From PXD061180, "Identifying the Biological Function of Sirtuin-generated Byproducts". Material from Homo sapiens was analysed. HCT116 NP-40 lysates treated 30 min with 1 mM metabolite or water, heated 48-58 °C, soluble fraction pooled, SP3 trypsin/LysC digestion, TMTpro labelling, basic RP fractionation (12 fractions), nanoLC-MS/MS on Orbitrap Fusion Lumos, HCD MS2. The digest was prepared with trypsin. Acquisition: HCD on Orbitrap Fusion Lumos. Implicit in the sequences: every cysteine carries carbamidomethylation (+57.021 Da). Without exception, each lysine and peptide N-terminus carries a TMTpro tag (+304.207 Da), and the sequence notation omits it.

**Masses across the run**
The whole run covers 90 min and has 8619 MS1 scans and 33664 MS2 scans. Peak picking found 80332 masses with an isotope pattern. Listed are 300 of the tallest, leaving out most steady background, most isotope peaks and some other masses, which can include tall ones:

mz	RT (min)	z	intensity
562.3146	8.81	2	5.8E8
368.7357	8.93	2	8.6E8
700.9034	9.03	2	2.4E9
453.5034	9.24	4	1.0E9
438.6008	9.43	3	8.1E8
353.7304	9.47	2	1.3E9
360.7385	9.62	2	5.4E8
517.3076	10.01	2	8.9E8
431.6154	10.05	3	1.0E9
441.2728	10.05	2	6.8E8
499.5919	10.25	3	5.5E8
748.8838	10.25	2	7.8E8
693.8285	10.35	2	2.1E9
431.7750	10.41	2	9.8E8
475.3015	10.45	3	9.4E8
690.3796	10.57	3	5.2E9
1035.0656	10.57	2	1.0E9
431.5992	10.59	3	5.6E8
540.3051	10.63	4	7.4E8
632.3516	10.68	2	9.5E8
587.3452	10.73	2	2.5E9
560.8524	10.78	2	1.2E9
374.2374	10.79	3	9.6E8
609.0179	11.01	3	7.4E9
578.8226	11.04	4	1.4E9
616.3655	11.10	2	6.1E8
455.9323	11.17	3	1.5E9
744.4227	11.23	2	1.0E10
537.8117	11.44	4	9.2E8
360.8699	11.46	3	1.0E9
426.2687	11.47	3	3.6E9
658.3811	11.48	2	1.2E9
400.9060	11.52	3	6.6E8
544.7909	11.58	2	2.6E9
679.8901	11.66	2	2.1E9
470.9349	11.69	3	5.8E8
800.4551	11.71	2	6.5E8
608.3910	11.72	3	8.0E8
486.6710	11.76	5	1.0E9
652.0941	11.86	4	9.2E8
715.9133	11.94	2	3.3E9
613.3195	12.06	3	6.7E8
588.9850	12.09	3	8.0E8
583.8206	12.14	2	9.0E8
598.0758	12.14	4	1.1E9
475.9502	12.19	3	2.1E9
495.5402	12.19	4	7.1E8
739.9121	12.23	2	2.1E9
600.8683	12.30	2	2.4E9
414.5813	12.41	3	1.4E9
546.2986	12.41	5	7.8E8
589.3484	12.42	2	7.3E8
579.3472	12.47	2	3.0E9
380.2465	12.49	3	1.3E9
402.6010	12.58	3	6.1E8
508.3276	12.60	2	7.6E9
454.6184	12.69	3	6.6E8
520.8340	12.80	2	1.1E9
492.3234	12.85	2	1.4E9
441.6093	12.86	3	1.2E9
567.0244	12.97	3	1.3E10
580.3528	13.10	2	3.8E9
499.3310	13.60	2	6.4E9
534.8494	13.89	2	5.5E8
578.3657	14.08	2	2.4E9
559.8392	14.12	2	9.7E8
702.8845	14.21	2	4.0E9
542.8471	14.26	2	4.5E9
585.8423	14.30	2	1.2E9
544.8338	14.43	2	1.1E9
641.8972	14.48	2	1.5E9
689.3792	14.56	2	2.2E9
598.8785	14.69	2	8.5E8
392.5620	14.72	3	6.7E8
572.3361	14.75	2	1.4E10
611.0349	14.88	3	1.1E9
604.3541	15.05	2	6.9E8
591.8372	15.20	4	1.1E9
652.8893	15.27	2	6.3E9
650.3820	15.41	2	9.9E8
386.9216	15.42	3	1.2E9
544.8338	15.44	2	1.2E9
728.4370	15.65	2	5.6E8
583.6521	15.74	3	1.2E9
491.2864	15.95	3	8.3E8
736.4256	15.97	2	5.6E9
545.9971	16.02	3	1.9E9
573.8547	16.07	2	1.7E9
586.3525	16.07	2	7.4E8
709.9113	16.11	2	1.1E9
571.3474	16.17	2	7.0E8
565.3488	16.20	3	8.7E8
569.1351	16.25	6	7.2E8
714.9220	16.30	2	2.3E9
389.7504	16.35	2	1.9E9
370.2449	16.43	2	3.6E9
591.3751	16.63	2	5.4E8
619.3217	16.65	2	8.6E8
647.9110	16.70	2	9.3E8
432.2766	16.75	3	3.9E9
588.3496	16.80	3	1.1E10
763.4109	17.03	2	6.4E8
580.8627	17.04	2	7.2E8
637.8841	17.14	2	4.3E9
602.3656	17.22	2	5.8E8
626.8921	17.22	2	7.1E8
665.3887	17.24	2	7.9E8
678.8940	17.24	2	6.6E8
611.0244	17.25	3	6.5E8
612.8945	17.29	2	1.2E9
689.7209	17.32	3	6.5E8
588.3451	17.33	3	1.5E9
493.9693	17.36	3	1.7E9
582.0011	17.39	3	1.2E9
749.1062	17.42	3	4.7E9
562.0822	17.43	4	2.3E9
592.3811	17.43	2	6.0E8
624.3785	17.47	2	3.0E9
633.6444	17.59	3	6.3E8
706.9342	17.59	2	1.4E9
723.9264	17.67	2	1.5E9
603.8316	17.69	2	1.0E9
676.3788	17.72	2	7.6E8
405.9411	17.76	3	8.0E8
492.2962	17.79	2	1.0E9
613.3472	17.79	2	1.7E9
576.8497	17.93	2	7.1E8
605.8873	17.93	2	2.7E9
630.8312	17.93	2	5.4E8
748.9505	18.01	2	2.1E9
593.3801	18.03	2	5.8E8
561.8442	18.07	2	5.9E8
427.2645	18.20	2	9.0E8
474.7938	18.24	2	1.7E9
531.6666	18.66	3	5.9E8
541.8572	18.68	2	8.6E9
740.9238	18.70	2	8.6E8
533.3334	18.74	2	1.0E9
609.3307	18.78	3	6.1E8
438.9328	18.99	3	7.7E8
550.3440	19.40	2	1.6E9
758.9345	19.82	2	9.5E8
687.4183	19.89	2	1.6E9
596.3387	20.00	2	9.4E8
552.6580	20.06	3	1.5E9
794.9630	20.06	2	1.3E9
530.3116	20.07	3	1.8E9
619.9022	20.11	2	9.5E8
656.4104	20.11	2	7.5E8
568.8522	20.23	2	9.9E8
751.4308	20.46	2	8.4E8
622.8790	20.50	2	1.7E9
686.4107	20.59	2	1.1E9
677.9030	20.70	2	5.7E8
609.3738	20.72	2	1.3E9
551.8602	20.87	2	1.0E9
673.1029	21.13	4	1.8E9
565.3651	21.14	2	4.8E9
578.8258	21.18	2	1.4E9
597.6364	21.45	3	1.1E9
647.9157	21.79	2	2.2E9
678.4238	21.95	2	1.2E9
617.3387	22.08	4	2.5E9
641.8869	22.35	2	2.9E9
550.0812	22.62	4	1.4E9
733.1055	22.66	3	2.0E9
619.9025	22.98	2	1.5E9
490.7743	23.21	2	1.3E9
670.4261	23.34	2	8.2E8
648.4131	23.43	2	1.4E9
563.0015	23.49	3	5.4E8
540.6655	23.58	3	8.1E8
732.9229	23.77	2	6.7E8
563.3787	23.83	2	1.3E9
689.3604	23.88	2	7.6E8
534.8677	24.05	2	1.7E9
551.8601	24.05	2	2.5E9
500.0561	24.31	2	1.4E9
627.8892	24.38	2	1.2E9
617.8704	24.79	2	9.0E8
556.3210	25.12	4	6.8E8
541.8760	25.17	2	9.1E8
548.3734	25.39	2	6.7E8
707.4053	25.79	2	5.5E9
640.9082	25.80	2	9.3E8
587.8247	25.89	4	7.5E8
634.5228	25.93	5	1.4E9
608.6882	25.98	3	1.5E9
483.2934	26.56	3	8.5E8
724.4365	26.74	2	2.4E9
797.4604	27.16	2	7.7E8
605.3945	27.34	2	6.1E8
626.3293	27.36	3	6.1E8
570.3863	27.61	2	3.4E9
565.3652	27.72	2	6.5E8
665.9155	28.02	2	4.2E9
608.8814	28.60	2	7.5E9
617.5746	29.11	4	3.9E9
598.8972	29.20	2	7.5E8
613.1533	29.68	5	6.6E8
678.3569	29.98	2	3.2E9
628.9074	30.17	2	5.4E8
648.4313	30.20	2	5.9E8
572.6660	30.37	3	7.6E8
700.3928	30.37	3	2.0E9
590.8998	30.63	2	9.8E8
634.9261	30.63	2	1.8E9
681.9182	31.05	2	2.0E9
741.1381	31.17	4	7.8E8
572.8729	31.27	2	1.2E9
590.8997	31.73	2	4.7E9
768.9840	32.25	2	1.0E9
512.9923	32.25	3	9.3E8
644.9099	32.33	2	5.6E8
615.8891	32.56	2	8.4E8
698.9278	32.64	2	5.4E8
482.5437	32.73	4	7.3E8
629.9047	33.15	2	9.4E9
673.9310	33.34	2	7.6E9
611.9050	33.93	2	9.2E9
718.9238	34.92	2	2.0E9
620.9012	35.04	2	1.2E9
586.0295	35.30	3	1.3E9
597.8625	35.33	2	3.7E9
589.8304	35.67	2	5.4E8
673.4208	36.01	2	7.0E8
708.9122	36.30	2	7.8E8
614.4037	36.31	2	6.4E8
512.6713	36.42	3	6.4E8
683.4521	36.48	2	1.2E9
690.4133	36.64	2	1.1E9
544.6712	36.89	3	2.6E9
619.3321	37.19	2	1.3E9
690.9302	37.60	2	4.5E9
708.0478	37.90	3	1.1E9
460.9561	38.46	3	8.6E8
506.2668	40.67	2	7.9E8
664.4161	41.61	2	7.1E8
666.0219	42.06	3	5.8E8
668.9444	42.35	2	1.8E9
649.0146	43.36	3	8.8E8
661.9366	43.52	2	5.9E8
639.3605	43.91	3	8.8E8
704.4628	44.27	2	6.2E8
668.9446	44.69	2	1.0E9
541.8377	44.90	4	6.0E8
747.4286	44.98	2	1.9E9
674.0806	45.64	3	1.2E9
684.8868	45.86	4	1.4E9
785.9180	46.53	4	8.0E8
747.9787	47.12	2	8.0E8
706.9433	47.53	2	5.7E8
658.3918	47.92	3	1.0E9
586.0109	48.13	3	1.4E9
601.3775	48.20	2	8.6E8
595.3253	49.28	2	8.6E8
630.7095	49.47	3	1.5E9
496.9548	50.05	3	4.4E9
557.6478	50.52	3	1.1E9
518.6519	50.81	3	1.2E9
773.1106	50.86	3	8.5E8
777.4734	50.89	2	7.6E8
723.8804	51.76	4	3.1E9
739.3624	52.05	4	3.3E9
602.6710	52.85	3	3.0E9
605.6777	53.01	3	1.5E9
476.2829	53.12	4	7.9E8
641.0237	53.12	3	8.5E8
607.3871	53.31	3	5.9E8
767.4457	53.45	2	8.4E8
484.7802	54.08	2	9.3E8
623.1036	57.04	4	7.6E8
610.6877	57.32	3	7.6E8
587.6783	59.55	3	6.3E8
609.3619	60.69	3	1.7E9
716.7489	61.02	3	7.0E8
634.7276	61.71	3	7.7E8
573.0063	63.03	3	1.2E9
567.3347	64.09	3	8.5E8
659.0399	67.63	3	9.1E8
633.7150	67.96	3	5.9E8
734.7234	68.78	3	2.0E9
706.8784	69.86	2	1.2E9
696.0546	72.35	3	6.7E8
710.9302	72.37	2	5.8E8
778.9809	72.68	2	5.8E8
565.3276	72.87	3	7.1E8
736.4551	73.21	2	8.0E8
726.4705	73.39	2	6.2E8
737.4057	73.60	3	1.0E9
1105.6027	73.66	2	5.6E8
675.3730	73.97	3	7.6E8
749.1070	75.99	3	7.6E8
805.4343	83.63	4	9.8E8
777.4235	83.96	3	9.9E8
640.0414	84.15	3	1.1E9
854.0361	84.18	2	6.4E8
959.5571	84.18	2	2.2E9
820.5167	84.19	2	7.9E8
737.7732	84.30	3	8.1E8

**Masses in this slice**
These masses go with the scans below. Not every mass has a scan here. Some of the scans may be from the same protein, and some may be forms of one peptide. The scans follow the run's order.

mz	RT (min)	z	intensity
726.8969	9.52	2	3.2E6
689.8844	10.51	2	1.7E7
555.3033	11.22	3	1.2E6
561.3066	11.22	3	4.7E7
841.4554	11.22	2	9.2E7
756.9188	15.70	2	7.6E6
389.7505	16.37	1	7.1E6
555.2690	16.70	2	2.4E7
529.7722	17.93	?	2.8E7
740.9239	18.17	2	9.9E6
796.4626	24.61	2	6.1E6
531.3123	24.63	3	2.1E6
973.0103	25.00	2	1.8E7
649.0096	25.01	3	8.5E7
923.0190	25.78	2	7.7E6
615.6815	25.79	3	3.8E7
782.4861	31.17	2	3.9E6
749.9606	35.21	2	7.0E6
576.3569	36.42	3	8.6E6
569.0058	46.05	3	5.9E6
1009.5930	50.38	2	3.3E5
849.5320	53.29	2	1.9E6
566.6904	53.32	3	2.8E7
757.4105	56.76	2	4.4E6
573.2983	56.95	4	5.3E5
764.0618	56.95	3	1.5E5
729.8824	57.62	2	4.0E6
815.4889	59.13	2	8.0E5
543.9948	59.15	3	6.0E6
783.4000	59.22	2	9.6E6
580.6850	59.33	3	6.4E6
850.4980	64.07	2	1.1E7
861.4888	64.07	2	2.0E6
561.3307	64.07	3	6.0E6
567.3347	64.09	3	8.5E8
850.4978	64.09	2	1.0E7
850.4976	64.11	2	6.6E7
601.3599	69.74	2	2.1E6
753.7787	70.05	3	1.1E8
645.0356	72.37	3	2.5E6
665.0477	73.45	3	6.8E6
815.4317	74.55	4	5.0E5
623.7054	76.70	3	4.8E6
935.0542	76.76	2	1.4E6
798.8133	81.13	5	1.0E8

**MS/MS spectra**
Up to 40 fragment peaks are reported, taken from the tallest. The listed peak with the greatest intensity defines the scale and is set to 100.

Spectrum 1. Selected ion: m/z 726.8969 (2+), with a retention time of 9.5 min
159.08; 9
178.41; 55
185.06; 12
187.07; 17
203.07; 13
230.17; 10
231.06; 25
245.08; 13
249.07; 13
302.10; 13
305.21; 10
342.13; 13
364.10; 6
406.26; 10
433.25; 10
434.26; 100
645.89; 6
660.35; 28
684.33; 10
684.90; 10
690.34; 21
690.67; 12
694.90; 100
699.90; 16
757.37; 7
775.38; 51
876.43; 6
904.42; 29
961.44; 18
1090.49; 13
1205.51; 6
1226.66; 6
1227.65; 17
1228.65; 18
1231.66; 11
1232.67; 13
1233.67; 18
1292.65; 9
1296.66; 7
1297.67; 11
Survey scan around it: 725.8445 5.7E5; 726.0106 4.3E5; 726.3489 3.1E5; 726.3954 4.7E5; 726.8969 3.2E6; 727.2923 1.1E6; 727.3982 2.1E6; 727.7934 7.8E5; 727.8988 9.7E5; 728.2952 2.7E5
Assigned peaks: 694.90: precursor-CH4SO(2+), 305.21: whole tag
Suggested sequence: STSTSSM(+15.99)K
Probability: 60%
Could also be: none of these (confidence 40%)

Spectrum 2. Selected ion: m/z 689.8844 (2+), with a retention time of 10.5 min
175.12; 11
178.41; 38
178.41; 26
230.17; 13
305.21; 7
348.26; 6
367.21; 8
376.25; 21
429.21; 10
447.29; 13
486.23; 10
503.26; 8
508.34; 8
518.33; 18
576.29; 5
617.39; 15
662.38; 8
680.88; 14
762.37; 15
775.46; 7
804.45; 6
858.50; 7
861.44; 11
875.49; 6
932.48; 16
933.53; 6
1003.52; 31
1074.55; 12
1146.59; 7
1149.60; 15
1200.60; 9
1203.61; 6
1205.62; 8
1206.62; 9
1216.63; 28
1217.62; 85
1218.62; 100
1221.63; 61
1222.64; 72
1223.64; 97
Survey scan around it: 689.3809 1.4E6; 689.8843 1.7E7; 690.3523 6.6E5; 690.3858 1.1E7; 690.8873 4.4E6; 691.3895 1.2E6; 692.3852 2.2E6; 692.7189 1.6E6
Assigned peaks: 175.12: y1, 503.26: y5, 762.37: y8, 861.44: y9, 932.48: y10, 1003.52: y11, 376.25: b1, 447.29: b2, 518.33: b3, 617.39: b4, 775.46: b6, 933.53: b8, 429.21: y4-NH3, 486.23: y5-NH3, 858.50: b7-H2O, 348.26: a1, 680.88: precursor-H2O(2+), 305.21: whole tag
Suggested sequence: AAAVASTGPSSR
Probability: 99%
Could also be: none in contention

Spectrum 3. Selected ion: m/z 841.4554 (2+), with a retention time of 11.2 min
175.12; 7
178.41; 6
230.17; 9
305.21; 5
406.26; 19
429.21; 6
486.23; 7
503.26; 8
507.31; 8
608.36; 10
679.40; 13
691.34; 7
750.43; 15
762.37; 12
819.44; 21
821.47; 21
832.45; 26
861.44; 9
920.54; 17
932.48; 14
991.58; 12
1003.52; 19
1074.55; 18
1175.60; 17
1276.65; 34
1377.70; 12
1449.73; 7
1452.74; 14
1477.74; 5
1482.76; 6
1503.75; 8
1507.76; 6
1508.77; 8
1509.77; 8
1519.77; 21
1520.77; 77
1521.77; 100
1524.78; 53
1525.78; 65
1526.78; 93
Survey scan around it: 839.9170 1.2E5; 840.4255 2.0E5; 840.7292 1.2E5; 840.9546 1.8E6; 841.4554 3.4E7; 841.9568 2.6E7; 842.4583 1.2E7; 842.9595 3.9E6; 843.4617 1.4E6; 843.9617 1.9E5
Against scan 2, this peptide measures about 303.14 Da heavier. Recurring here: scan 2's y1, y5, y8, y9, y10 and y11. Shifted by that mass: scan 2's b1 to 679.40 (b4 here), b2 to 750.43 (b5 here), b3 to 821.47 (b6 here), b4 to 920.54 (b7 here).
Assigned peaks: 175.12: y1, 503.26: y5, 691.34: y7, 762.37: y8, 861.44: y9, 932.48: y10, 1003.52: y11, 1074.55: y12, 1175.60: y13, 1276.65: y14, 406.26: b1, 507.31: b2, 608.36: b3, 679.40: b4, 750.43: b5, 821.47: b6, 920.54: b7, 991.58: b8, 429.21: y4-NH3, 486.23: y5-NH3, 832.45: precursor-H2O(2+), 305.21: whole tag
Suggested sequence: TTTAAAVASTGPSSR
Probability: 99%
Could also be: none in contention

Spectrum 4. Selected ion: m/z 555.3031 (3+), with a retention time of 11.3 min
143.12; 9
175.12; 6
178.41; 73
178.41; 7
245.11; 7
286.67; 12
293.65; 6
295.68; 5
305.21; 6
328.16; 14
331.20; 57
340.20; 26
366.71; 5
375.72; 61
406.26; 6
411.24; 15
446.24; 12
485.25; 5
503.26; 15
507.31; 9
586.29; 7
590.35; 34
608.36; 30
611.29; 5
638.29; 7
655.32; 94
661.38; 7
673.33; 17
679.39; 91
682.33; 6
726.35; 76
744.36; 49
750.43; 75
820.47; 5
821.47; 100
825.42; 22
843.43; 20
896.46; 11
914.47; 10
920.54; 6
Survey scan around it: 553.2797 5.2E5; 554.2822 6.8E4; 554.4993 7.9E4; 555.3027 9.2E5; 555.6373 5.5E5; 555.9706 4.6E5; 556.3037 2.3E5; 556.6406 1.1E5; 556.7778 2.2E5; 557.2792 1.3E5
Against scan 3, this peptide measures about 18.01 Da lighter. Recurring here: that scan's b2, b3, b4, b5, b6, b7, y1 and y5. Moved by the same mass: that scan's y7 to 673.33, y8 to 744.36, y9 to 843.43, y10 to 914.47.
Assigned peaks: 175.12: y1, 446.24: y4, 503.26: y5, 586.29: y6, 293.65: y6(2+), 673.33: y7, 744.36: y8, 843.43: y9, 914.47: y10, 406.26: b1, 507.31: b2, 608.36: b3, 679.39: b4, 750.43: b5, 821.47: b6, 920.54: b7, 485.25: y5-H2O, 655.32: y7-H2O, 328.16: y7-H2O(2+), 726.35: y8-H2O, 825.42: y9-H2O, 896.46: y10-H2O, 590.35: b3-H2O, 661.38: b4-H2O, 305.21: whole tag
Suggested sequence: TTTAAAVAST(-18.01)GPSSR
Probability: 80%
Could also be: TTTAAAVAS(-18.01)TGPSSR (confidence 5%)
These differ only in where the modification sits.

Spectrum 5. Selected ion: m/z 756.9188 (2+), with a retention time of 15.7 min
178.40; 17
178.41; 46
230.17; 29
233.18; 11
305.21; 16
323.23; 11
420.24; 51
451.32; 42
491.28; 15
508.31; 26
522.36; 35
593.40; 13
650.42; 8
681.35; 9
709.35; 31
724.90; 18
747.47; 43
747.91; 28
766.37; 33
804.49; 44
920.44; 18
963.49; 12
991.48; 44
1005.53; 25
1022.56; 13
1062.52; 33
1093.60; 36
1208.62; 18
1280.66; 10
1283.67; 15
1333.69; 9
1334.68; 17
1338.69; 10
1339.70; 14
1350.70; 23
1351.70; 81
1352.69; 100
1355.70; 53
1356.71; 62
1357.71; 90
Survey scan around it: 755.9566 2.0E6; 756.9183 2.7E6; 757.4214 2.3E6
Assigned peaks: 451.32: y1, 522.36: y2, 593.40: y3, 650.42: y4, 747.47: y5, 804.49: y6, 1022.56: y7, 1093.60: y8, 420.24: b1, 491.28: b2, 709.35: b3, 766.37: b4, 920.44: b6, 991.48: b7, 1062.52: b8, 1005.53: y7-NH3, 681.35: a3, 963.49: a7, 747.91: precursor-H2O(2+), 305.21: whole tag
Suggested sequence: DAW(+31.99)GPGAAK
Probability: 90%
Could also be: none in contention

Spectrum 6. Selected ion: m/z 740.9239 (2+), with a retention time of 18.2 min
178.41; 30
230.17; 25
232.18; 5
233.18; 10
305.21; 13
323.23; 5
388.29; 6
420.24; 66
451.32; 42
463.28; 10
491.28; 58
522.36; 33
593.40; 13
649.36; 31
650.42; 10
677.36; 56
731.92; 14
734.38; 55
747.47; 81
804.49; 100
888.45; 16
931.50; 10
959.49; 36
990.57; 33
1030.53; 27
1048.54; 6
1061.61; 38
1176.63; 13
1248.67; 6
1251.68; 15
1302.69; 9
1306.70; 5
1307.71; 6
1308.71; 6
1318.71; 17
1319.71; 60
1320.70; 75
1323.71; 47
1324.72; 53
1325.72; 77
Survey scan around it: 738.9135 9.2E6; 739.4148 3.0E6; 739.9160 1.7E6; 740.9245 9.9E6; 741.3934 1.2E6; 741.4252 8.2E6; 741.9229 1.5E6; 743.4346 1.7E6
Against scan 5, this peptide measures about 31.99 Da lighter. Shared peaks include that scan's b1, b2, y1, y2, y3, y4, y5 and y6. Moved by the same mass: scan 5's b3 to 677.36, b4 to 734.38, b6 to 888.45, b7 to 959.49, b8 to 1030.53.
Assigned peaks: 451.32: y1, 522.36: y2, 593.40: y3, 650.42: y4, 747.47: y5, 804.49: y6, 990.57: y7, 1061.61: y8, 420.24: b1, 491.28: b2, 677.36: b3, 734.38: b4, 888.45: b6, 959.49: b7, 1030.53: b8, 463.28: a2, 649.36: a3, 931.50: a7, 731.92: precursor-H2O(2+), 305.21: whole tag
Suggested sequence: DAWGPGAAK
Probability: 99%
Could also be: none in contention

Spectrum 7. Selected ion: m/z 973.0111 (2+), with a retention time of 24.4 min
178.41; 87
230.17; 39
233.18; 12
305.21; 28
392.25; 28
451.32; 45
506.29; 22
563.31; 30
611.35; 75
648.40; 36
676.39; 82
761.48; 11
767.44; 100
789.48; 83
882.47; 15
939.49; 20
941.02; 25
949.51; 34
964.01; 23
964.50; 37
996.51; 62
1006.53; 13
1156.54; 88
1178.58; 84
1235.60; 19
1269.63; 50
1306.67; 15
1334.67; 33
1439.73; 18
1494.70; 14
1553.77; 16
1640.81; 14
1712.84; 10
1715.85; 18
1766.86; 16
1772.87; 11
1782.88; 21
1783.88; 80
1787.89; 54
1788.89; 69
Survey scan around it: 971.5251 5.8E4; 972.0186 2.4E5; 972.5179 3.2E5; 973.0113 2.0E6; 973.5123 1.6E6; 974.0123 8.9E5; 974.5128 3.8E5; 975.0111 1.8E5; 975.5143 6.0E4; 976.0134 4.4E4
Assigned peaks: 451.32: y1, 611.35: y2, 767.44: y4, 882.47: y5, 939.49: y6, 996.51: y7, 1156.54: y8, 1269.63: y9, 1439.73: y11, 1553.77: y12, 392.25: b1, 506.29: b2, 563.31: b3, 676.39: b4, 789.48: b5, 949.51: b6, 1006.53: b7, 1178.58: b9, 1235.60: b10, 1334.67: b11, 1494.70: b12, 648.40: a4, 761.48: a5, 1306.67: a11, 964.01: precursor-H2O(2+), 964.50: precursor-NH3(2+), 305.21: whole tag
Suggested sequence: SNGLICGGN(+0.98)GVCK
Probability: 99%
Could also be: none in contention

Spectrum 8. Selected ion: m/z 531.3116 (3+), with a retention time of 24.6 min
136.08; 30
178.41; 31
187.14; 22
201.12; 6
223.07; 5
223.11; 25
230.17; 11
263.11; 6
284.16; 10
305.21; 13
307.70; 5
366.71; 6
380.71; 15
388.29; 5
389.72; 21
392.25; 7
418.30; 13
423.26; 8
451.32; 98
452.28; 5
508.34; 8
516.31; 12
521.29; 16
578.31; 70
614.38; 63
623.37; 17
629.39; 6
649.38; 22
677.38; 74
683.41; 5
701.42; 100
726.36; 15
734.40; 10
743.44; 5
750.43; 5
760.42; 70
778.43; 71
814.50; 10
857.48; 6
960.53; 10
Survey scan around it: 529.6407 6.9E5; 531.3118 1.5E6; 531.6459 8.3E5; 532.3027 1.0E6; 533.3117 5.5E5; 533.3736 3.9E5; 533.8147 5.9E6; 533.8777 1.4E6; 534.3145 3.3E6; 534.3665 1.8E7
Assigned peaks: 451.32: y1, 614.38: y2, 307.70: y2(2+), 701.42: y3, 814.50: y4, 392.25: b1, 521.29: b2, 578.31: b3, 677.38: b4, 778.43: b5, 683.41: y3-H2O, 760.42: b5-H2O, 960.53: b7-H2O, 649.38: a4, 750.43: a5, 201.12: int VT, 136.08: Y immonium, 305.21: whole tag
Suggested sequence: SEGVTISYK
Probability: 99%
Could also be: none in contention

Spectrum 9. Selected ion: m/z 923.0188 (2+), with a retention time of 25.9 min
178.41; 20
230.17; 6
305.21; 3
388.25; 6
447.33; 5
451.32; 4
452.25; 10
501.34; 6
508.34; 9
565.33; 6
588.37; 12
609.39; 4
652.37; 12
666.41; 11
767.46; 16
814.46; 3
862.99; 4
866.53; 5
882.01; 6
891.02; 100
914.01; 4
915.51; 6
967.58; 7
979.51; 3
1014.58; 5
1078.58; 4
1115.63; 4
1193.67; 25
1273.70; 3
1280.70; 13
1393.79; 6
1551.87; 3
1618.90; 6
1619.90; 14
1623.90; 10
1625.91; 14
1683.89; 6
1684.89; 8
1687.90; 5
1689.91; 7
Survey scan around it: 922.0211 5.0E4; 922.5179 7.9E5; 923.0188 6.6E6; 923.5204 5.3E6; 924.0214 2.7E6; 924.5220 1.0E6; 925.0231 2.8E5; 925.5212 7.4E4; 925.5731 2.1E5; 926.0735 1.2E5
Assigned peaks: 451.32: y1, 508.34: y2, 609.39: y3, 666.41: y4, 767.46: y5, 866.53: y6, 967.58: y7, 1193.67: y9, 1280.70: y10, 1393.79: y11, 452.25: b1, 565.33: b2, 652.37: b3, 979.51: b6, 1078.58: b7, 501.34: b2-CH4SO, 588.37: b3-CH4SO, 814.46: b5-CH4SO, 915.51: b6-CH4SO, 1014.58: b7-CH4SO, 1115.63: b8-CH4SO, 1273.70: b10-CH4SO, 891.02: precursor-CH4SO(2+), 914.01: precursor-H2O(2+), 305.21: whole tag
Suggested sequence: M(+15.99)ISPETVTGTGK
Probability: 99%
Could also be: none in contention

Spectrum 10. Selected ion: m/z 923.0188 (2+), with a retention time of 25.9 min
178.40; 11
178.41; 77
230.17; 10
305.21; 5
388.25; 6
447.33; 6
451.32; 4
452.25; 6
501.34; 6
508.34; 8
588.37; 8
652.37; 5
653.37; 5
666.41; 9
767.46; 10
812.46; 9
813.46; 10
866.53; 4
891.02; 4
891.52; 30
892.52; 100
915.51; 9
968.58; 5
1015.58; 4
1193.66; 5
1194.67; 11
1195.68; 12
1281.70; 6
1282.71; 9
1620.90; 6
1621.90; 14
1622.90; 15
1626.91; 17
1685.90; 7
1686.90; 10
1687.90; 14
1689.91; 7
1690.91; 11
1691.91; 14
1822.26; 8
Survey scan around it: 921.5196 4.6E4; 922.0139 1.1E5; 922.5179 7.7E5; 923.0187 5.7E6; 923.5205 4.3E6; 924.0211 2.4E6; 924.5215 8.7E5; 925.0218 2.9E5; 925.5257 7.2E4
The same precursor as scan 9 and at about the same time. The peaks in common include scan 9's b1, b3, y1, y2, y4, y5, y6 and y9.
Assigned peaks: 451.32: y1, 508.34: y2, 666.41: y4, 767.46: y5, 866.53: y6, 1193.66: y9, 452.25: b1, 652.37: b3, 501.34: b2-CH4SO, 588.37: b3-CH4SO, 915.51: b6-CH4SO, 891.02: precursor-CH4SO(2+), 305.21: whole tag
Suggested sequence: M(+15.99)ISPETVTGTGK
Probability: 90%
Could also be: none in contention

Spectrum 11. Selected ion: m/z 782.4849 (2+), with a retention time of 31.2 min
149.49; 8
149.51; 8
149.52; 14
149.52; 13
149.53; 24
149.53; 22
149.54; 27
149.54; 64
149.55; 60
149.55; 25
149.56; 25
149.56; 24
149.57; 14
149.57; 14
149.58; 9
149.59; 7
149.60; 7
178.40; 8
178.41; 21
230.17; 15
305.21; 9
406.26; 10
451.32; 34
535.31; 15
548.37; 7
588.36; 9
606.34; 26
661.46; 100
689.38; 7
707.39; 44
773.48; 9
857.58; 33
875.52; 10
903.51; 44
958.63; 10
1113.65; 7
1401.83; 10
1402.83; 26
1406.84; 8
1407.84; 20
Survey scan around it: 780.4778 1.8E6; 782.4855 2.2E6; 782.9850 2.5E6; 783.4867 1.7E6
Assigned peaks: 451.32: y1, 661.46: y3, 857.58: y5, 958.63: y6, 406.26: b1, 535.31: b2, 606.34: b3, 707.39: b4, 903.51: b6, 1113.65: b8, 689.38: b4-H2O, 875.52: a6, 773.48: precursor-H2O(2+), 305.21: whole tag
Suggested sequence: TEATPVPIK
Probability: 99%
Could also be: none in contention

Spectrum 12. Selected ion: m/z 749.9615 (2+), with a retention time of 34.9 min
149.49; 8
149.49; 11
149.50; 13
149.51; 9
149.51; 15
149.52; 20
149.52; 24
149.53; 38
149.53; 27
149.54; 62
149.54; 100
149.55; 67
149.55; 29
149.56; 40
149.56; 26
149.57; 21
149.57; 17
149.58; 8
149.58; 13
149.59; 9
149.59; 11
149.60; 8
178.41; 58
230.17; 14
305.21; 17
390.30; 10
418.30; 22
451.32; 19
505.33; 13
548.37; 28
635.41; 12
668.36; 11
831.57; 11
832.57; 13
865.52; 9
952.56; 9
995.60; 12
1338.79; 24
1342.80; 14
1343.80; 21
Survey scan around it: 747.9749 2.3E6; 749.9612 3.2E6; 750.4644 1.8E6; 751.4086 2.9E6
Assigned peaks: 451.32: y1, 548.37: y2, 635.41: y3, 418.30: b1, 505.33: b2, 390.30: a1, 305.21: whole tag
Suggested sequence: LSPYVSPK
Probability: 75%
Could also be: none of these (confidence 25%)

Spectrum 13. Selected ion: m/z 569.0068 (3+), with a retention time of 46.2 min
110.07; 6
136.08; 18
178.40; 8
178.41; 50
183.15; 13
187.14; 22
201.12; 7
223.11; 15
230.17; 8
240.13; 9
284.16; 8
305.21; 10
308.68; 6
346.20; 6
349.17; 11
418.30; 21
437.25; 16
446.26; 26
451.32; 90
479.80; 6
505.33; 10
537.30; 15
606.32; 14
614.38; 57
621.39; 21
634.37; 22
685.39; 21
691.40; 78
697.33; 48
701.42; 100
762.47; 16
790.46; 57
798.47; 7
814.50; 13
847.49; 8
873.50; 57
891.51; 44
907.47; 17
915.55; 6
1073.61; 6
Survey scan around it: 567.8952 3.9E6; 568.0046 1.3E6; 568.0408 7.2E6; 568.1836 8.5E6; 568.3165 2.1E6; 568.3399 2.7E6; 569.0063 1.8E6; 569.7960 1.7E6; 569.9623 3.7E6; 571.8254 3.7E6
Against scan 8, this peptide measures about 113.09 Da heavier. Shared peaks include that scan's y1, y2, y3 and y4. Shifted by that mass: scan 8's b1 to 505.33 (b2 here), b2 to 634.37 (b3 here), b3 to 691.40 (b4 here), b4 to 790.46 (b5 here), b5 to 891.51 (b6 here).
Assigned peaks: 451.32: y1, 614.38: y2, 701.42: y3, 814.50: y4, 915.55: y5, 418.30: b1, 505.33: b2, 634.37: b3, 691.40: b4, 790.46: b5, 891.51: b6, 873.50: b6-H2O, 1073.61: b8-H2O, 762.47: a5, 201.12: int VT, 136.08: Y immonium, 305.21: whole tag
Suggested sequence: LSEGVTISYK
Probability: 99%
Could also be: none in contention

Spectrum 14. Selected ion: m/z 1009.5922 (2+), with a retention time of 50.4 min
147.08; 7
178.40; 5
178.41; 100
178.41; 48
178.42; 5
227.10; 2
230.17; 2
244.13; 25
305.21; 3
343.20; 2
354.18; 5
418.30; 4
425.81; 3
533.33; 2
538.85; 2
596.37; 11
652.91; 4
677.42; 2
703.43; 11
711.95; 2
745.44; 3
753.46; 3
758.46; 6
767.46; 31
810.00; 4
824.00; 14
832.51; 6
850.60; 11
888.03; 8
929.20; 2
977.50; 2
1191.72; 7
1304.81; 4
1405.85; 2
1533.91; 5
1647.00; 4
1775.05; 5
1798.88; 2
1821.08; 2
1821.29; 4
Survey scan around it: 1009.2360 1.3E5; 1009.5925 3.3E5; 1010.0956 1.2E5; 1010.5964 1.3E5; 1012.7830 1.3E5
Assigned peaks: 147.08: y1, 244.13: y2, 418.30: b1, 850.60: b2, 1191.72: b5, 1304.81: b6, 652.91: b6(2+), 1405.85: b7, 703.43: b7(2+), 1533.91: b8, 767.46: b8(2+), 1647.00: b9, 824.00: b9(2+), 1775.05: b10, 888.03: b10(2+), 227.10: y2-NH3, 354.18: y3-H2O, 758.46: b8-H2O(2+), 343.20: int ITQ, 305.21: whole tag
Suggested sequence: LKPEDITQIQPQ
Probability: 99%
Could also be: none in contention

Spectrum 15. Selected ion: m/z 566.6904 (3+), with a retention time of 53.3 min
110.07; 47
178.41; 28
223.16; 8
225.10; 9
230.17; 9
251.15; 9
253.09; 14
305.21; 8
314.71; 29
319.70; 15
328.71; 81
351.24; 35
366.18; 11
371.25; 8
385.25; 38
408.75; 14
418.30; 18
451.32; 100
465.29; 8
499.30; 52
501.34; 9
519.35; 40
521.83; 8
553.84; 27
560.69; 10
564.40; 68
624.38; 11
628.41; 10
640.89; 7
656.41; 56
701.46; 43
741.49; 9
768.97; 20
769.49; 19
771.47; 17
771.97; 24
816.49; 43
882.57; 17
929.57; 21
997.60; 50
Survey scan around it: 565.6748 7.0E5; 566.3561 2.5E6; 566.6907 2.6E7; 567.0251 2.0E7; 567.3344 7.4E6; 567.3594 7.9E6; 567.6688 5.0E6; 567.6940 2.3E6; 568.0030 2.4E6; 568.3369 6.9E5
Assigned peaks: 451.32: y1, 564.40: y2, 701.46: y3, 351.24: y3(2+), 816.49: y4, 408.75: y4(2+), 929.57: y5, 465.29: y5(2+), 521.83: y6(2+), 640.89: y8(2+), 418.30: b1, 519.35: b2, 656.41: b3, 328.71: b3(2+), 769.49: b4, 385.25: b4(2+), 882.57: b5, 997.60: b6, 499.30: b6(2+), 624.38: b8(2+), 501.34: b2-H2O, 319.70: b3-H2O(2+), 628.41: a3, 741.49: a4, 560.69: precursor-H2O(3+), 223.16: int HL-CO, 225.10: int DH-CO, 251.15: int HL, 253.09: int DH, 366.18: int IDH, 110.07: H immonium, 305.21: whole tag
Suggested sequence: LTHLIDHLK
Probability: 99%
Could also be: none in contention

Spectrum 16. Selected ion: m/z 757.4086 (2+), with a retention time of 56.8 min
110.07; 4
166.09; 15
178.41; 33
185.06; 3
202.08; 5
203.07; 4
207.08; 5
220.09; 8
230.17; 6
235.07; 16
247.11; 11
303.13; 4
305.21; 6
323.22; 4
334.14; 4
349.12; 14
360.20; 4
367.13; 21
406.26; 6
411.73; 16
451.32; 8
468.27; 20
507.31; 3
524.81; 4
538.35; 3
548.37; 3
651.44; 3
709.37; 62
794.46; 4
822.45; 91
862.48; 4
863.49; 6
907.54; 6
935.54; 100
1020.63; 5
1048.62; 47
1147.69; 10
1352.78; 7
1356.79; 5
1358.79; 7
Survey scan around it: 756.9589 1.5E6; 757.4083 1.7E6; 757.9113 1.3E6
Assigned peaks: 220.09: y2, 367.13: y3, 406.26: b1, 507.31: b2, 709.37: b4, 822.45: b5, 935.54: b6, 1048.62: b7, 1147.69: b8, 202.08: y2-H2O, 203.07: y2-NH3, 303.13: y3-CH4SO, 349.12: y3-H2O, 794.46: a5, 907.54: a6, 1020.63: a7, 207.08: int M(+15.99)S-CO, 235.07: int M(+15.99)S, 247.11: int VM(+15.99), 334.14: int VM(+15.99)S, 360.20: int LVM(+15.99), 305.21: whole tag
Suggested sequence: TTSDLLLVM(+15.99)SN
Probability: 99%
Could also be: none in contention

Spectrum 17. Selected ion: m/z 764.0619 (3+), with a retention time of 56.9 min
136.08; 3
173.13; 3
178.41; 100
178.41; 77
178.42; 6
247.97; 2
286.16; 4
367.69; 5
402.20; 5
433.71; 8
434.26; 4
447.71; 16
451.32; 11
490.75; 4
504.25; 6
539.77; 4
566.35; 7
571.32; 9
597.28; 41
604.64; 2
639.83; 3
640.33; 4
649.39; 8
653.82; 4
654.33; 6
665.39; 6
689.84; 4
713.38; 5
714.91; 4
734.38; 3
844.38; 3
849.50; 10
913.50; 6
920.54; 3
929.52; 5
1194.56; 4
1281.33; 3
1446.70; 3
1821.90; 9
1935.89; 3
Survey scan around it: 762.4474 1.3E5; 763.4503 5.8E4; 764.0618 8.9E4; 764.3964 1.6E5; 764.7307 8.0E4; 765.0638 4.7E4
Assigned peaks: 451.32: y1, 566.35: y2, 713.38: y3, 913.50: y5, 434.26: b1, 571.32: b2, 286.16: b2(2+), 734.38: b3, 367.69: b3(2+), 447.71: b4(2+), 504.25: b5(2+), 539.77: b6(2+), 597.28: b7(2+), 653.82: b8(2+), 649.39: y3-CH4SO, 849.50: y5-CH4SO, 920.54: y6-CH4SO, 1446.70: b10-H2O, 136.08: Y immonium, 654.33: b8(2+) M+1
Suggested sequence: EHYCLADLASLM(+15.99)DK
Probability: 99%
Could also be: none in contention

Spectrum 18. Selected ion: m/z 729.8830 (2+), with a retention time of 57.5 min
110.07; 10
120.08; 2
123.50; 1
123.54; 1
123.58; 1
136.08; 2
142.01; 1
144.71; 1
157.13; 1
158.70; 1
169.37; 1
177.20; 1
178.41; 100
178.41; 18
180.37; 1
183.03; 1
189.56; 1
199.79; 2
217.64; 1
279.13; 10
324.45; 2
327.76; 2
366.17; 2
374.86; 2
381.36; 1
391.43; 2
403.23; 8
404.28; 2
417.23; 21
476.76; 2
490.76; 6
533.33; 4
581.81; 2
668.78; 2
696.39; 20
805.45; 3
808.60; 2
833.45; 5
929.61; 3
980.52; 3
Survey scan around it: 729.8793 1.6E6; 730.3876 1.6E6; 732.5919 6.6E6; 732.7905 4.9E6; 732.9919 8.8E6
Assigned peaks: 279.13: y2, 366.17: y3, 404.28: b1, 533.33: b2, 696.39: b3, 833.45: b4, 417.23: b4(2+), 980.52: b5, 490.76: b5(2+), 581.81: b7-H2O(2+), 805.45: a4, 110.07: H immonium, 120.08: F immonium, 136.08: Y immonium
Suggested sequence: VEYHFLSPY
Probability: 99%
Could also be: none in contention

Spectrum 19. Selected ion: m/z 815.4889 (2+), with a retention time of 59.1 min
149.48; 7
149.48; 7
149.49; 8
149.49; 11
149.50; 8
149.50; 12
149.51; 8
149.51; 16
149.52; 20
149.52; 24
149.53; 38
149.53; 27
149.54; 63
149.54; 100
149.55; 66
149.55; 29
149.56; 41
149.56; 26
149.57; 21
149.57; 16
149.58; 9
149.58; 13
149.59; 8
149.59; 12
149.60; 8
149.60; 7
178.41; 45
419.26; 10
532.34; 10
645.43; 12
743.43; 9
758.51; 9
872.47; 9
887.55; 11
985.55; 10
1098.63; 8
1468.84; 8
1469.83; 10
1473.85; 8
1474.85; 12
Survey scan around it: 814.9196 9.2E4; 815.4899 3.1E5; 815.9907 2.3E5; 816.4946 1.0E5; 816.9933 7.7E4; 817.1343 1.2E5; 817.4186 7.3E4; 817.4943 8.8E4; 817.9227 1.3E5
Assigned peaks: 743.43: y3, 872.47: y4, 985.55: y5, 1098.63: y6, 419.26: b1, 532.34: b2, 645.43: b3, 758.51: b4, 887.55: b5
Suggested sequence: NLLLEYEK
Probability: 90%
Could also be: none in contention

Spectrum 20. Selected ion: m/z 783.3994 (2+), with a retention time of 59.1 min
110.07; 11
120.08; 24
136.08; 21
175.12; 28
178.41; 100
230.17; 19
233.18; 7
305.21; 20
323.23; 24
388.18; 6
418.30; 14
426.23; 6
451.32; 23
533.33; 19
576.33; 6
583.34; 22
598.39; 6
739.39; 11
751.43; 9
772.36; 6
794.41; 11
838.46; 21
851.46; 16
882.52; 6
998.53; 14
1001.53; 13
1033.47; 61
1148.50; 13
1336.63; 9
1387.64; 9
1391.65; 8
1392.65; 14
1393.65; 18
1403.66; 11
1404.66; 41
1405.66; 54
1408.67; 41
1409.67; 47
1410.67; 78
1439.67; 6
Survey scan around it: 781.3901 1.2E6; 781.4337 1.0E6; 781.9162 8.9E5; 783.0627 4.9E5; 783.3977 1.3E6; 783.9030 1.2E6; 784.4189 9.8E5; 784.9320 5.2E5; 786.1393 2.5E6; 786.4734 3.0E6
Assigned peaks: 175.12: y1, 772.36: y6, 1033.47: y8, 1148.50: y9, 418.30: b1, 533.33: b2, 851.46: b5, 998.53: b6, 388.18: y3-NH3, 120.08: F immonium, 136.08: Y immonium, 305.21: whole tag
Suggested sequence: LDFNGFYTER
Probability: 99%
Could also be: none in contention

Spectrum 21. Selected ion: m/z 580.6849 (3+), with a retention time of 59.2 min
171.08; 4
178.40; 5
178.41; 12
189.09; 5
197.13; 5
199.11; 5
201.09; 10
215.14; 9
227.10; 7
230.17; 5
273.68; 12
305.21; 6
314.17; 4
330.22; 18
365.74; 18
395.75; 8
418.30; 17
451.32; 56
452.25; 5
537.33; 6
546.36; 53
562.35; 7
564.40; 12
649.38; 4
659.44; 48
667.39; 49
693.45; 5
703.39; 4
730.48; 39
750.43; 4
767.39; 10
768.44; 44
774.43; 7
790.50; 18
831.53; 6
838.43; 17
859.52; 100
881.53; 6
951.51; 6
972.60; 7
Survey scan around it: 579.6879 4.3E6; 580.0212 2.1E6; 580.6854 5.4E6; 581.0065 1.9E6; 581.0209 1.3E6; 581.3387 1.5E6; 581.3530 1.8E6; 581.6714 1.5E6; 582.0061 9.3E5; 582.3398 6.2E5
Assigned peaks: 451.32: y1, 667.39: y3, 768.44: y4, 881.53: y5, 418.30: b1, 546.36: b2, 659.44: b3, 730.48: b4, 859.52: b5, 972.60: b6, 562.35: y2-H2O, 649.38: y3-H2O, 750.43: y4-H2O, 831.53: a5, 171.08: int TS-H2O, 189.09: int TS, 197.13: int IT-H2O, 201.09: int AE, 215.14: int IT, 314.17: int LAE, 305.21: whole tag
Suggested sequence: IQLAEITSEK
Probability: 99%
Could also be: none in contention

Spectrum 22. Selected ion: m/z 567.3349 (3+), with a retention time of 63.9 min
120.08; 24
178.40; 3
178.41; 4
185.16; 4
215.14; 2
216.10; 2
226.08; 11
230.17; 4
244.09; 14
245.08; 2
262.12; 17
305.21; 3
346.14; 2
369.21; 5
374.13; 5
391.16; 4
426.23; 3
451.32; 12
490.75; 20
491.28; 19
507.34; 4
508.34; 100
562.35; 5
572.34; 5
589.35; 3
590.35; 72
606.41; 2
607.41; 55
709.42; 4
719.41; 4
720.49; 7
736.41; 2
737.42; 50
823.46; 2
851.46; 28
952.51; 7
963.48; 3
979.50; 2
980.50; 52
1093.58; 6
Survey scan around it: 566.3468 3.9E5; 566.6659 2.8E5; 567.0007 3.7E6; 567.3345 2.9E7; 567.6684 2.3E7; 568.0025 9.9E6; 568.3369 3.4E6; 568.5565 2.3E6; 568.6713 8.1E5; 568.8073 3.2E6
Assigned peaks: 451.32: y1, 508.34: y2, 607.41: y3, 720.49: y4, 491.28: b2, 590.35: b3, 737.42: b4, 851.46: b5, 980.50: b6, 1093.58: b7, 572.34: b3-H2O, 719.41: b4-H2O, 963.48: b6-NH3, 562.35: a3, 709.42: a4, 823.46: a5, 952.51: a6, 216.10: int NE-CO, 226.08: int NE-H2O, 244.09: int NE, 262.12: int FN, 391.16: int FNE, 120.08: F immonium, 305.21: whole tag
Suggested sequence: GEVFNELVGK
Probability: 99%
Could also be: none in contention

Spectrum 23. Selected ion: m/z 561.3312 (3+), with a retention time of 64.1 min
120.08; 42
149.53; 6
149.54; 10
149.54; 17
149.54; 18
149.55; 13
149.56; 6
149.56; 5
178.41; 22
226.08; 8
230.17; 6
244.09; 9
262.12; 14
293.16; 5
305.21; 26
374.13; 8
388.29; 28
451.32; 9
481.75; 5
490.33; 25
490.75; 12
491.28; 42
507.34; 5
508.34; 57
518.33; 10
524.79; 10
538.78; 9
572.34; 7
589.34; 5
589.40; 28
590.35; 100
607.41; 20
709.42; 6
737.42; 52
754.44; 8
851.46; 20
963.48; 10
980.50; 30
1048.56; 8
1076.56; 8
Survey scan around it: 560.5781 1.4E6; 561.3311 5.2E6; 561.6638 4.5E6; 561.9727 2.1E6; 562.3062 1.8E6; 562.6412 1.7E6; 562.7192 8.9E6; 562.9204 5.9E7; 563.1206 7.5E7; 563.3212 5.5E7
Assigned peaks: nothing assigned
Suggested sequence: none found

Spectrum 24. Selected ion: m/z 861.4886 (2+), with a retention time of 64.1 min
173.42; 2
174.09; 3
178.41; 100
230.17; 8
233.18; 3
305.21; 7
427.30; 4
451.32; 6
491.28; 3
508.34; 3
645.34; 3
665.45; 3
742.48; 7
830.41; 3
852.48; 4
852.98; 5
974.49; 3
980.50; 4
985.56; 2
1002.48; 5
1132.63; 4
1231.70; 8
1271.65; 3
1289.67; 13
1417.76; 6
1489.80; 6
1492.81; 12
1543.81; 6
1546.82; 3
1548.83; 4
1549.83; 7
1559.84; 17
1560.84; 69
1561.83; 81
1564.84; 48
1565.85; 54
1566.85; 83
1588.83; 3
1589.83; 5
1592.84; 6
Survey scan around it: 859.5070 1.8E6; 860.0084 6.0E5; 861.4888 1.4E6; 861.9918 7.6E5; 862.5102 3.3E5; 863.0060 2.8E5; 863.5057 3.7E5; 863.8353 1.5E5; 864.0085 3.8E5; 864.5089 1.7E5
Assigned peaks: 451.32: y1, 508.34: y2, 985.56: y6, 1132.63: y7, 1231.70: y8, 491.28: b2, 1002.48: b6, 1271.65: b9, 974.49: a6, 852.48: precursor-H2O(2+), 852.98: precursor-NH3(2+), 305.21: whole tag
Suggested sequence: GEVFNELVGK plus a sodium ion in place of a proton (+21.982 Da), site not determined
Probability: 40%
Could also be: none of these (confidence 60%)

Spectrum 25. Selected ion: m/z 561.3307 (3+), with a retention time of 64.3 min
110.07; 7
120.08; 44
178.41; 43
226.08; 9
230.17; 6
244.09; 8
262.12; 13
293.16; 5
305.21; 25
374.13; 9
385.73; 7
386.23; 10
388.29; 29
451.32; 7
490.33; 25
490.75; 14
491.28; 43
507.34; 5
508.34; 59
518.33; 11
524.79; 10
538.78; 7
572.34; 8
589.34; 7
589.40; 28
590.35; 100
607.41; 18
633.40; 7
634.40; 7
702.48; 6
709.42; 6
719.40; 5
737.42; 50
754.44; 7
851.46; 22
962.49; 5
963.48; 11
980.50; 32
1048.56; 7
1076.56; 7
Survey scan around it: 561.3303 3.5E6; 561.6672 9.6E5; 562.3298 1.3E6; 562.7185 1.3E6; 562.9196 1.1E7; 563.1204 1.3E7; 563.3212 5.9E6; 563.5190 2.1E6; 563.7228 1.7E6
Assigned peaks: nothing assigned
Suggested sequence: unassigned

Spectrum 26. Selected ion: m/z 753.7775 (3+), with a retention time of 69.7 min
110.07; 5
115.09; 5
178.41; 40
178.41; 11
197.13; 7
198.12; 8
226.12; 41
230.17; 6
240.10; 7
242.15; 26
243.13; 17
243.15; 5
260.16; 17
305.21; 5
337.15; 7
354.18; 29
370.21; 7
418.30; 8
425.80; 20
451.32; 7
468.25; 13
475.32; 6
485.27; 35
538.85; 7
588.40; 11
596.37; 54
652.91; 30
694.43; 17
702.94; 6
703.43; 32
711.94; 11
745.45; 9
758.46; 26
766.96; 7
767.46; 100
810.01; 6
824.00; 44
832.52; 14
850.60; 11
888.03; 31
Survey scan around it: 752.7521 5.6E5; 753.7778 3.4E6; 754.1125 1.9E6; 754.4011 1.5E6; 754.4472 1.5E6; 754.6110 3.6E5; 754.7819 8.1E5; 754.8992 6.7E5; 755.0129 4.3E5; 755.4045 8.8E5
Against scan 14, this peptide measures about 241.14 Da heavier. Shared peaks include that scan's b1, b2, b6(2+), b7(2+), b8(2+), b9(2+) and b10(2+). Shifted by that mass: that scan's y2 to 485.27 (y4 here).
Assigned peaks: 260.16: y2, 485.27: y4, 418.30: b1, 850.60: b2, 425.80: b2(2+), 538.85: b4(2+), 596.37: b5(2+), 652.91: b6(2+), 703.43: b7(2+), 767.46: b8(2+), 824.00: b9(2+), 888.03: b10(2+), 242.15: y2-H2O, 243.13: y2-NH3, 370.21: y3-H2O, 468.25: y4-NH3, 694.43: b7-H2O(2+), 758.46: b8-H2O(2+), 198.12: int QP-CO, 226.12: int QP, 354.18: int QPQ, 305.21: whole tag
Suggested sequence: LKPEDITQIQPQQL
Probability: 99%
Could also be: none in contention

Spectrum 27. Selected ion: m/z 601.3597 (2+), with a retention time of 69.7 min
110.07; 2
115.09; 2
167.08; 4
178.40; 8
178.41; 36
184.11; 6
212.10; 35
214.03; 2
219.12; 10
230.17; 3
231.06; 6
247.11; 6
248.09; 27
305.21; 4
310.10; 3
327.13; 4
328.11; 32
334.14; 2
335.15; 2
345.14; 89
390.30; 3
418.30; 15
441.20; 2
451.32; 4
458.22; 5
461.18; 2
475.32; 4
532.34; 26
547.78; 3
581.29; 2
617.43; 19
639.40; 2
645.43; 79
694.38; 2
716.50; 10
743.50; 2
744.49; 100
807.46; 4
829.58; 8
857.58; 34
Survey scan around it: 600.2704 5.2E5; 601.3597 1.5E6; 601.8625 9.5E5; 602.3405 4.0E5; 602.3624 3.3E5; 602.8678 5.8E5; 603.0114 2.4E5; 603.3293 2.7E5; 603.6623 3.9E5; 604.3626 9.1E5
Assigned peaks: 248.09: y2, 345.14: y3, 458.22: y4, 418.30: b1, 475.32: b2, 532.34: b3, 645.43: b4, 744.49: b5, 857.58: b6, 231.06: y2-NH3, 327.13: y3-H2O, 328.11: y3-NH3, 441.20: y4-NH3, 390.30: a1, 617.43: a4, 716.50: a5, 829.58: a6, 184.11: int PN-CO, 212.10: int PN, 305.21: whole tag
Suggested sequence: LGGIVLPND
Probability: 99%
Could also be: none in contention

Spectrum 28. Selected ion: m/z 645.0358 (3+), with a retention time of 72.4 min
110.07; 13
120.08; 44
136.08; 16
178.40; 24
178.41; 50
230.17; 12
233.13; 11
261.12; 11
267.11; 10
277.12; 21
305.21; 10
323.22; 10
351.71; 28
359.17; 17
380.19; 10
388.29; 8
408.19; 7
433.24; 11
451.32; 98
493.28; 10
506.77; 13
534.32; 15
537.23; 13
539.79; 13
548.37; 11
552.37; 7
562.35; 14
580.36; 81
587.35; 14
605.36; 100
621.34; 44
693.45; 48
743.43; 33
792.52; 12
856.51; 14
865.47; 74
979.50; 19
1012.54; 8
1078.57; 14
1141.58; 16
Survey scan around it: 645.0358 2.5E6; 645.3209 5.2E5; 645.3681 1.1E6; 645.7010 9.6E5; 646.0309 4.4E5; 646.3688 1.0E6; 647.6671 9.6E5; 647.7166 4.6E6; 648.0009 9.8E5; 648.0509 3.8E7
Assigned peaks: 451.32: y1, 580.36: y2, 693.45: y3, 792.52: y4, 534.32: b3, 605.36: b4, 865.47: b6, 1012.54: b7, 1141.58: b8, 562.35: y2-H2O, 587.35: b4-H2O, 233.13: int PY-CO, 261.12: int PY, 277.12: int FE, 408.19: int PYF, 537.23: int PYFE, 120.08: F immonium, 136.08: Y immonium, 305.21: whole tag
Suggested sequence: AASAPYFEVLEK
Probability: 99%
Could also be: none in contention

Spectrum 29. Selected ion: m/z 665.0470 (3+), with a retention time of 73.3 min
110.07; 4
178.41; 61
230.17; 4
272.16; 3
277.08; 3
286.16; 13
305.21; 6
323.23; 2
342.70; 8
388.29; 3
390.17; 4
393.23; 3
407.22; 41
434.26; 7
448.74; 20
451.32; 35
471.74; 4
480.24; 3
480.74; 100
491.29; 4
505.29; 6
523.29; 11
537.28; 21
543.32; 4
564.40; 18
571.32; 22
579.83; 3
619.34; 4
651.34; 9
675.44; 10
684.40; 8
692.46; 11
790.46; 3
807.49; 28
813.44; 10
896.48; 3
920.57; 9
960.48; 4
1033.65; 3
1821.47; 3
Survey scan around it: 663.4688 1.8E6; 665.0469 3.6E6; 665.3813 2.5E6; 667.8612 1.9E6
Assigned peaks: 451.32: y1, 564.40: y2, 692.46: y3, 807.49: y4, 920.57: y5, 1033.65: y6, 434.26: b1, 571.32: b2, 286.16: b2(2+), 684.40: b3, 342.70: b3(2+), 813.44: b4, 407.22: b4(2+), 960.48: b5, 480.74: b5(2+), 537.28: b6(2+), 651.34: b8(2+), 675.44: y3-NH3, 790.46: y4-NH3, 896.48: b5-CH4SO, 471.74: b5-H2O(2+), 543.32: a2, 277.08: int EM(+15.99), 390.17: int LEM(+15.99), 110.07: H immonium, 305.21: whole tag
Suggested sequence: EHLEM(+15.99)LIDQLK
Probability: 99%
Could also be: none in contention

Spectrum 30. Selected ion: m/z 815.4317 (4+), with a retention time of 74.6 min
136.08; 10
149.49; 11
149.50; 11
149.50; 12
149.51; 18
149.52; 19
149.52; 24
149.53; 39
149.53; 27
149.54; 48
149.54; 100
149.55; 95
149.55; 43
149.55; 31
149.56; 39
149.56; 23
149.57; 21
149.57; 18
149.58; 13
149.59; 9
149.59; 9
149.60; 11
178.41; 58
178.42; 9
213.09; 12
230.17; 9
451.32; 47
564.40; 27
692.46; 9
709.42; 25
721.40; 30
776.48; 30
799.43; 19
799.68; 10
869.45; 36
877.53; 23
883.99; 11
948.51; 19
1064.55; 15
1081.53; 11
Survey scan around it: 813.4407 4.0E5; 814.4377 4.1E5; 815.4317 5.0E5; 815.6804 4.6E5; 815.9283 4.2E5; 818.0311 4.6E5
Assigned peaks: nothing assigned
Suggested sequence: not identified

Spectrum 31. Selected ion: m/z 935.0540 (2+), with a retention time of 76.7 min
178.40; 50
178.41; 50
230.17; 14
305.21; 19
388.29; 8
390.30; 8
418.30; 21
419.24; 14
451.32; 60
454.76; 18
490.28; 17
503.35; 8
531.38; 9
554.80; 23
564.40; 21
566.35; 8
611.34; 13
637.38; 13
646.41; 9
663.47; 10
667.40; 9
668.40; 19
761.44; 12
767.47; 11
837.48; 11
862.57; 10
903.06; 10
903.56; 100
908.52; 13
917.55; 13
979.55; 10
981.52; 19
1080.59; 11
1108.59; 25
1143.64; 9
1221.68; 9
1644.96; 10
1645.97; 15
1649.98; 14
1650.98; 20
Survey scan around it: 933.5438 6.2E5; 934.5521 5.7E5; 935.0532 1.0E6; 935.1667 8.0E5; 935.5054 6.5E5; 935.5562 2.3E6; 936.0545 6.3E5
Assigned peaks: 451.32: y1, 564.40: y2, 663.47: y3, 862.57: y5, 418.30: b1, 531.38: b2, 646.41: b3, 761.44: b4, 390.30: a1, 903.06: precursor-CH4SO(2+), 305.21: whole tag
Suggested sequence: LIDDM(+15.99)VAQVLK
Probability: 99%
Could also be: none in contention

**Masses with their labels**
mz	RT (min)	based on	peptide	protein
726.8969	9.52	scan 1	STSTSSM(+15.99)K (uncertain)	MAP4, if the peptide is right
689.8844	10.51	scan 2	AAAVASTGPSSR	MAP4
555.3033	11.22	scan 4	TTTAAAVAST(-18.01)GPSSR (site uncertain)	MAP4
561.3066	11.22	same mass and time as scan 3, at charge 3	TTTAAAVASTGPSSR	MAP4
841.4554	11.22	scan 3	TTTAAAVASTGPSSR	MAP4
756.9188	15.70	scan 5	DAW(+31.99)GPGAAK	TFRC (or a close relative)
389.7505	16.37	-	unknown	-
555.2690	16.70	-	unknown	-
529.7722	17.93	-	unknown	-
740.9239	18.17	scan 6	DAWGPGAAK	TFRC (or a close relative)
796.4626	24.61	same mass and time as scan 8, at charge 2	SEGVTISYK	ITGB1
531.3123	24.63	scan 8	SEGVTISYK	ITGB1
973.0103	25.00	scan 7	SNGLICGGN(+0.98)GVCK	ITGB1
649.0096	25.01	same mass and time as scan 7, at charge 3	SNGLICGGN(+0.98)GVCK	ITGB1
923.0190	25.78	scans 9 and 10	M(+15.99)ISPETVTGTGK	MAP4
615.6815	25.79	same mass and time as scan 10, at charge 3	M(+15.99)ISPETVTGTGK	MAP4
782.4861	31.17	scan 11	TEATPVPIK	MAP4
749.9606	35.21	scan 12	LSPYVSPK (uncertain)	TFRC, if the peptide is right
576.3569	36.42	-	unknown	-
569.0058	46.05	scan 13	LSEGVTISYK	ITGB1
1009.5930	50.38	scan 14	LKPEDITQIQPQ	ITGB1
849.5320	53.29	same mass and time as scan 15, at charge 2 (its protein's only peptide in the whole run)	LTHLIDHLK	PCM1 (rests on one peptide)
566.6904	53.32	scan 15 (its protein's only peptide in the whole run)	LTHLIDHLK	PCM1 (rests on one peptide)
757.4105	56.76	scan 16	TTSDLLLVM(+15.99)SN	UGP2
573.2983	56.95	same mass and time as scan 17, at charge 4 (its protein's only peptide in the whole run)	EHYCLADLASLM(+15.99)DK	MRPS27 (rests on one peptide)
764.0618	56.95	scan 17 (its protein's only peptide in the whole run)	EHYCLADLASLM(+15.99)DK	MRPS27 (rests on one peptide)
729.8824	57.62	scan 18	VEYHFLSPY	TFRC
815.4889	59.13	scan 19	NLLLEYEK	GCC2
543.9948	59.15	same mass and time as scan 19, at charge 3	NLLLEYEK	GCC2
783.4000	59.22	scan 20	LDFNGFYTER	TUBGCP2
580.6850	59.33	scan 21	IQLAEITSEK	GCC2
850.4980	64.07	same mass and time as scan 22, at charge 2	GEVFNELVGK	ITGB1
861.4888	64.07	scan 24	GEVFNELVGK with a sodium ion in place of a proton (+21.982 Da) (unlocalised) (only a guess)	ITGB1, if the peptide is right
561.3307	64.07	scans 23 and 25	unknown	-
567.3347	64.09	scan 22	GEVFNELVGK	ITGB1
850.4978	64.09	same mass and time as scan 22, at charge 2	GEVFNELVGK	ITGB1
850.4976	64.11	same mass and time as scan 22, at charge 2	GEVFNELVGK	ITGB1
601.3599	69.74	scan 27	LGGIVLPND	ITGB1
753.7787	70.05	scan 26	LKPEDITQIQPQQL	ITGB1
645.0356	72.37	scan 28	AASAPYFEVLEK	TUBGCP2
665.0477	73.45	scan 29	EHLEM(+15.99)LIDQLK	GCC2
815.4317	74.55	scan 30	unknown	-
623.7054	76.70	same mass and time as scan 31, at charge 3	LIDDM(+15.99)VAQVLK	IDH2
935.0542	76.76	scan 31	LIDDM(+15.99)VAQVLK	IDH2
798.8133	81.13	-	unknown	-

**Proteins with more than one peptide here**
- Scans 2, 3, 4, 9, 10 and 11: 4 peptides of Microtubule-associated protein 4 (MAP4, P27816). These scans cover residues 582-590, 622-633 and 810-824 of its 1152 residues. Scan 1 may belong here too.
- Scans 5, 6 and 18: 2 peptides of Transferrin receptor protein 1 (TFRC, P02786). These scans cover residues 410-418 and 681-689 of its 760 residues. 1 of the peptides could also come from a close relative. Scan 12 may belong here too.
- Scans 7, 8, 13, 14, 22, 26 and 27: 7 peptides of Integrin beta-1 (ITGB1, P05556). These scans cover residues 106-119, 229-238, 290-298, 389-398 and 563-575 of its 798 residues. Scan 24 may belong here too.
- Scans 19, 21 and 29: 3 peptides of GRIP and coiled-coil domain-containing protein 2 (GCC2, Q8IWJ2). These scans cover residues 1021-1028, 1265-1274 and 1352-1362 of its 1684 residues.
- Scans 20 and 28: 2 peptides of Gamma-tubulin complex component 2 (TUBGCP2, Q9BSJ2). These scans cover residues 382-393 and 859-868 of its 902 residues.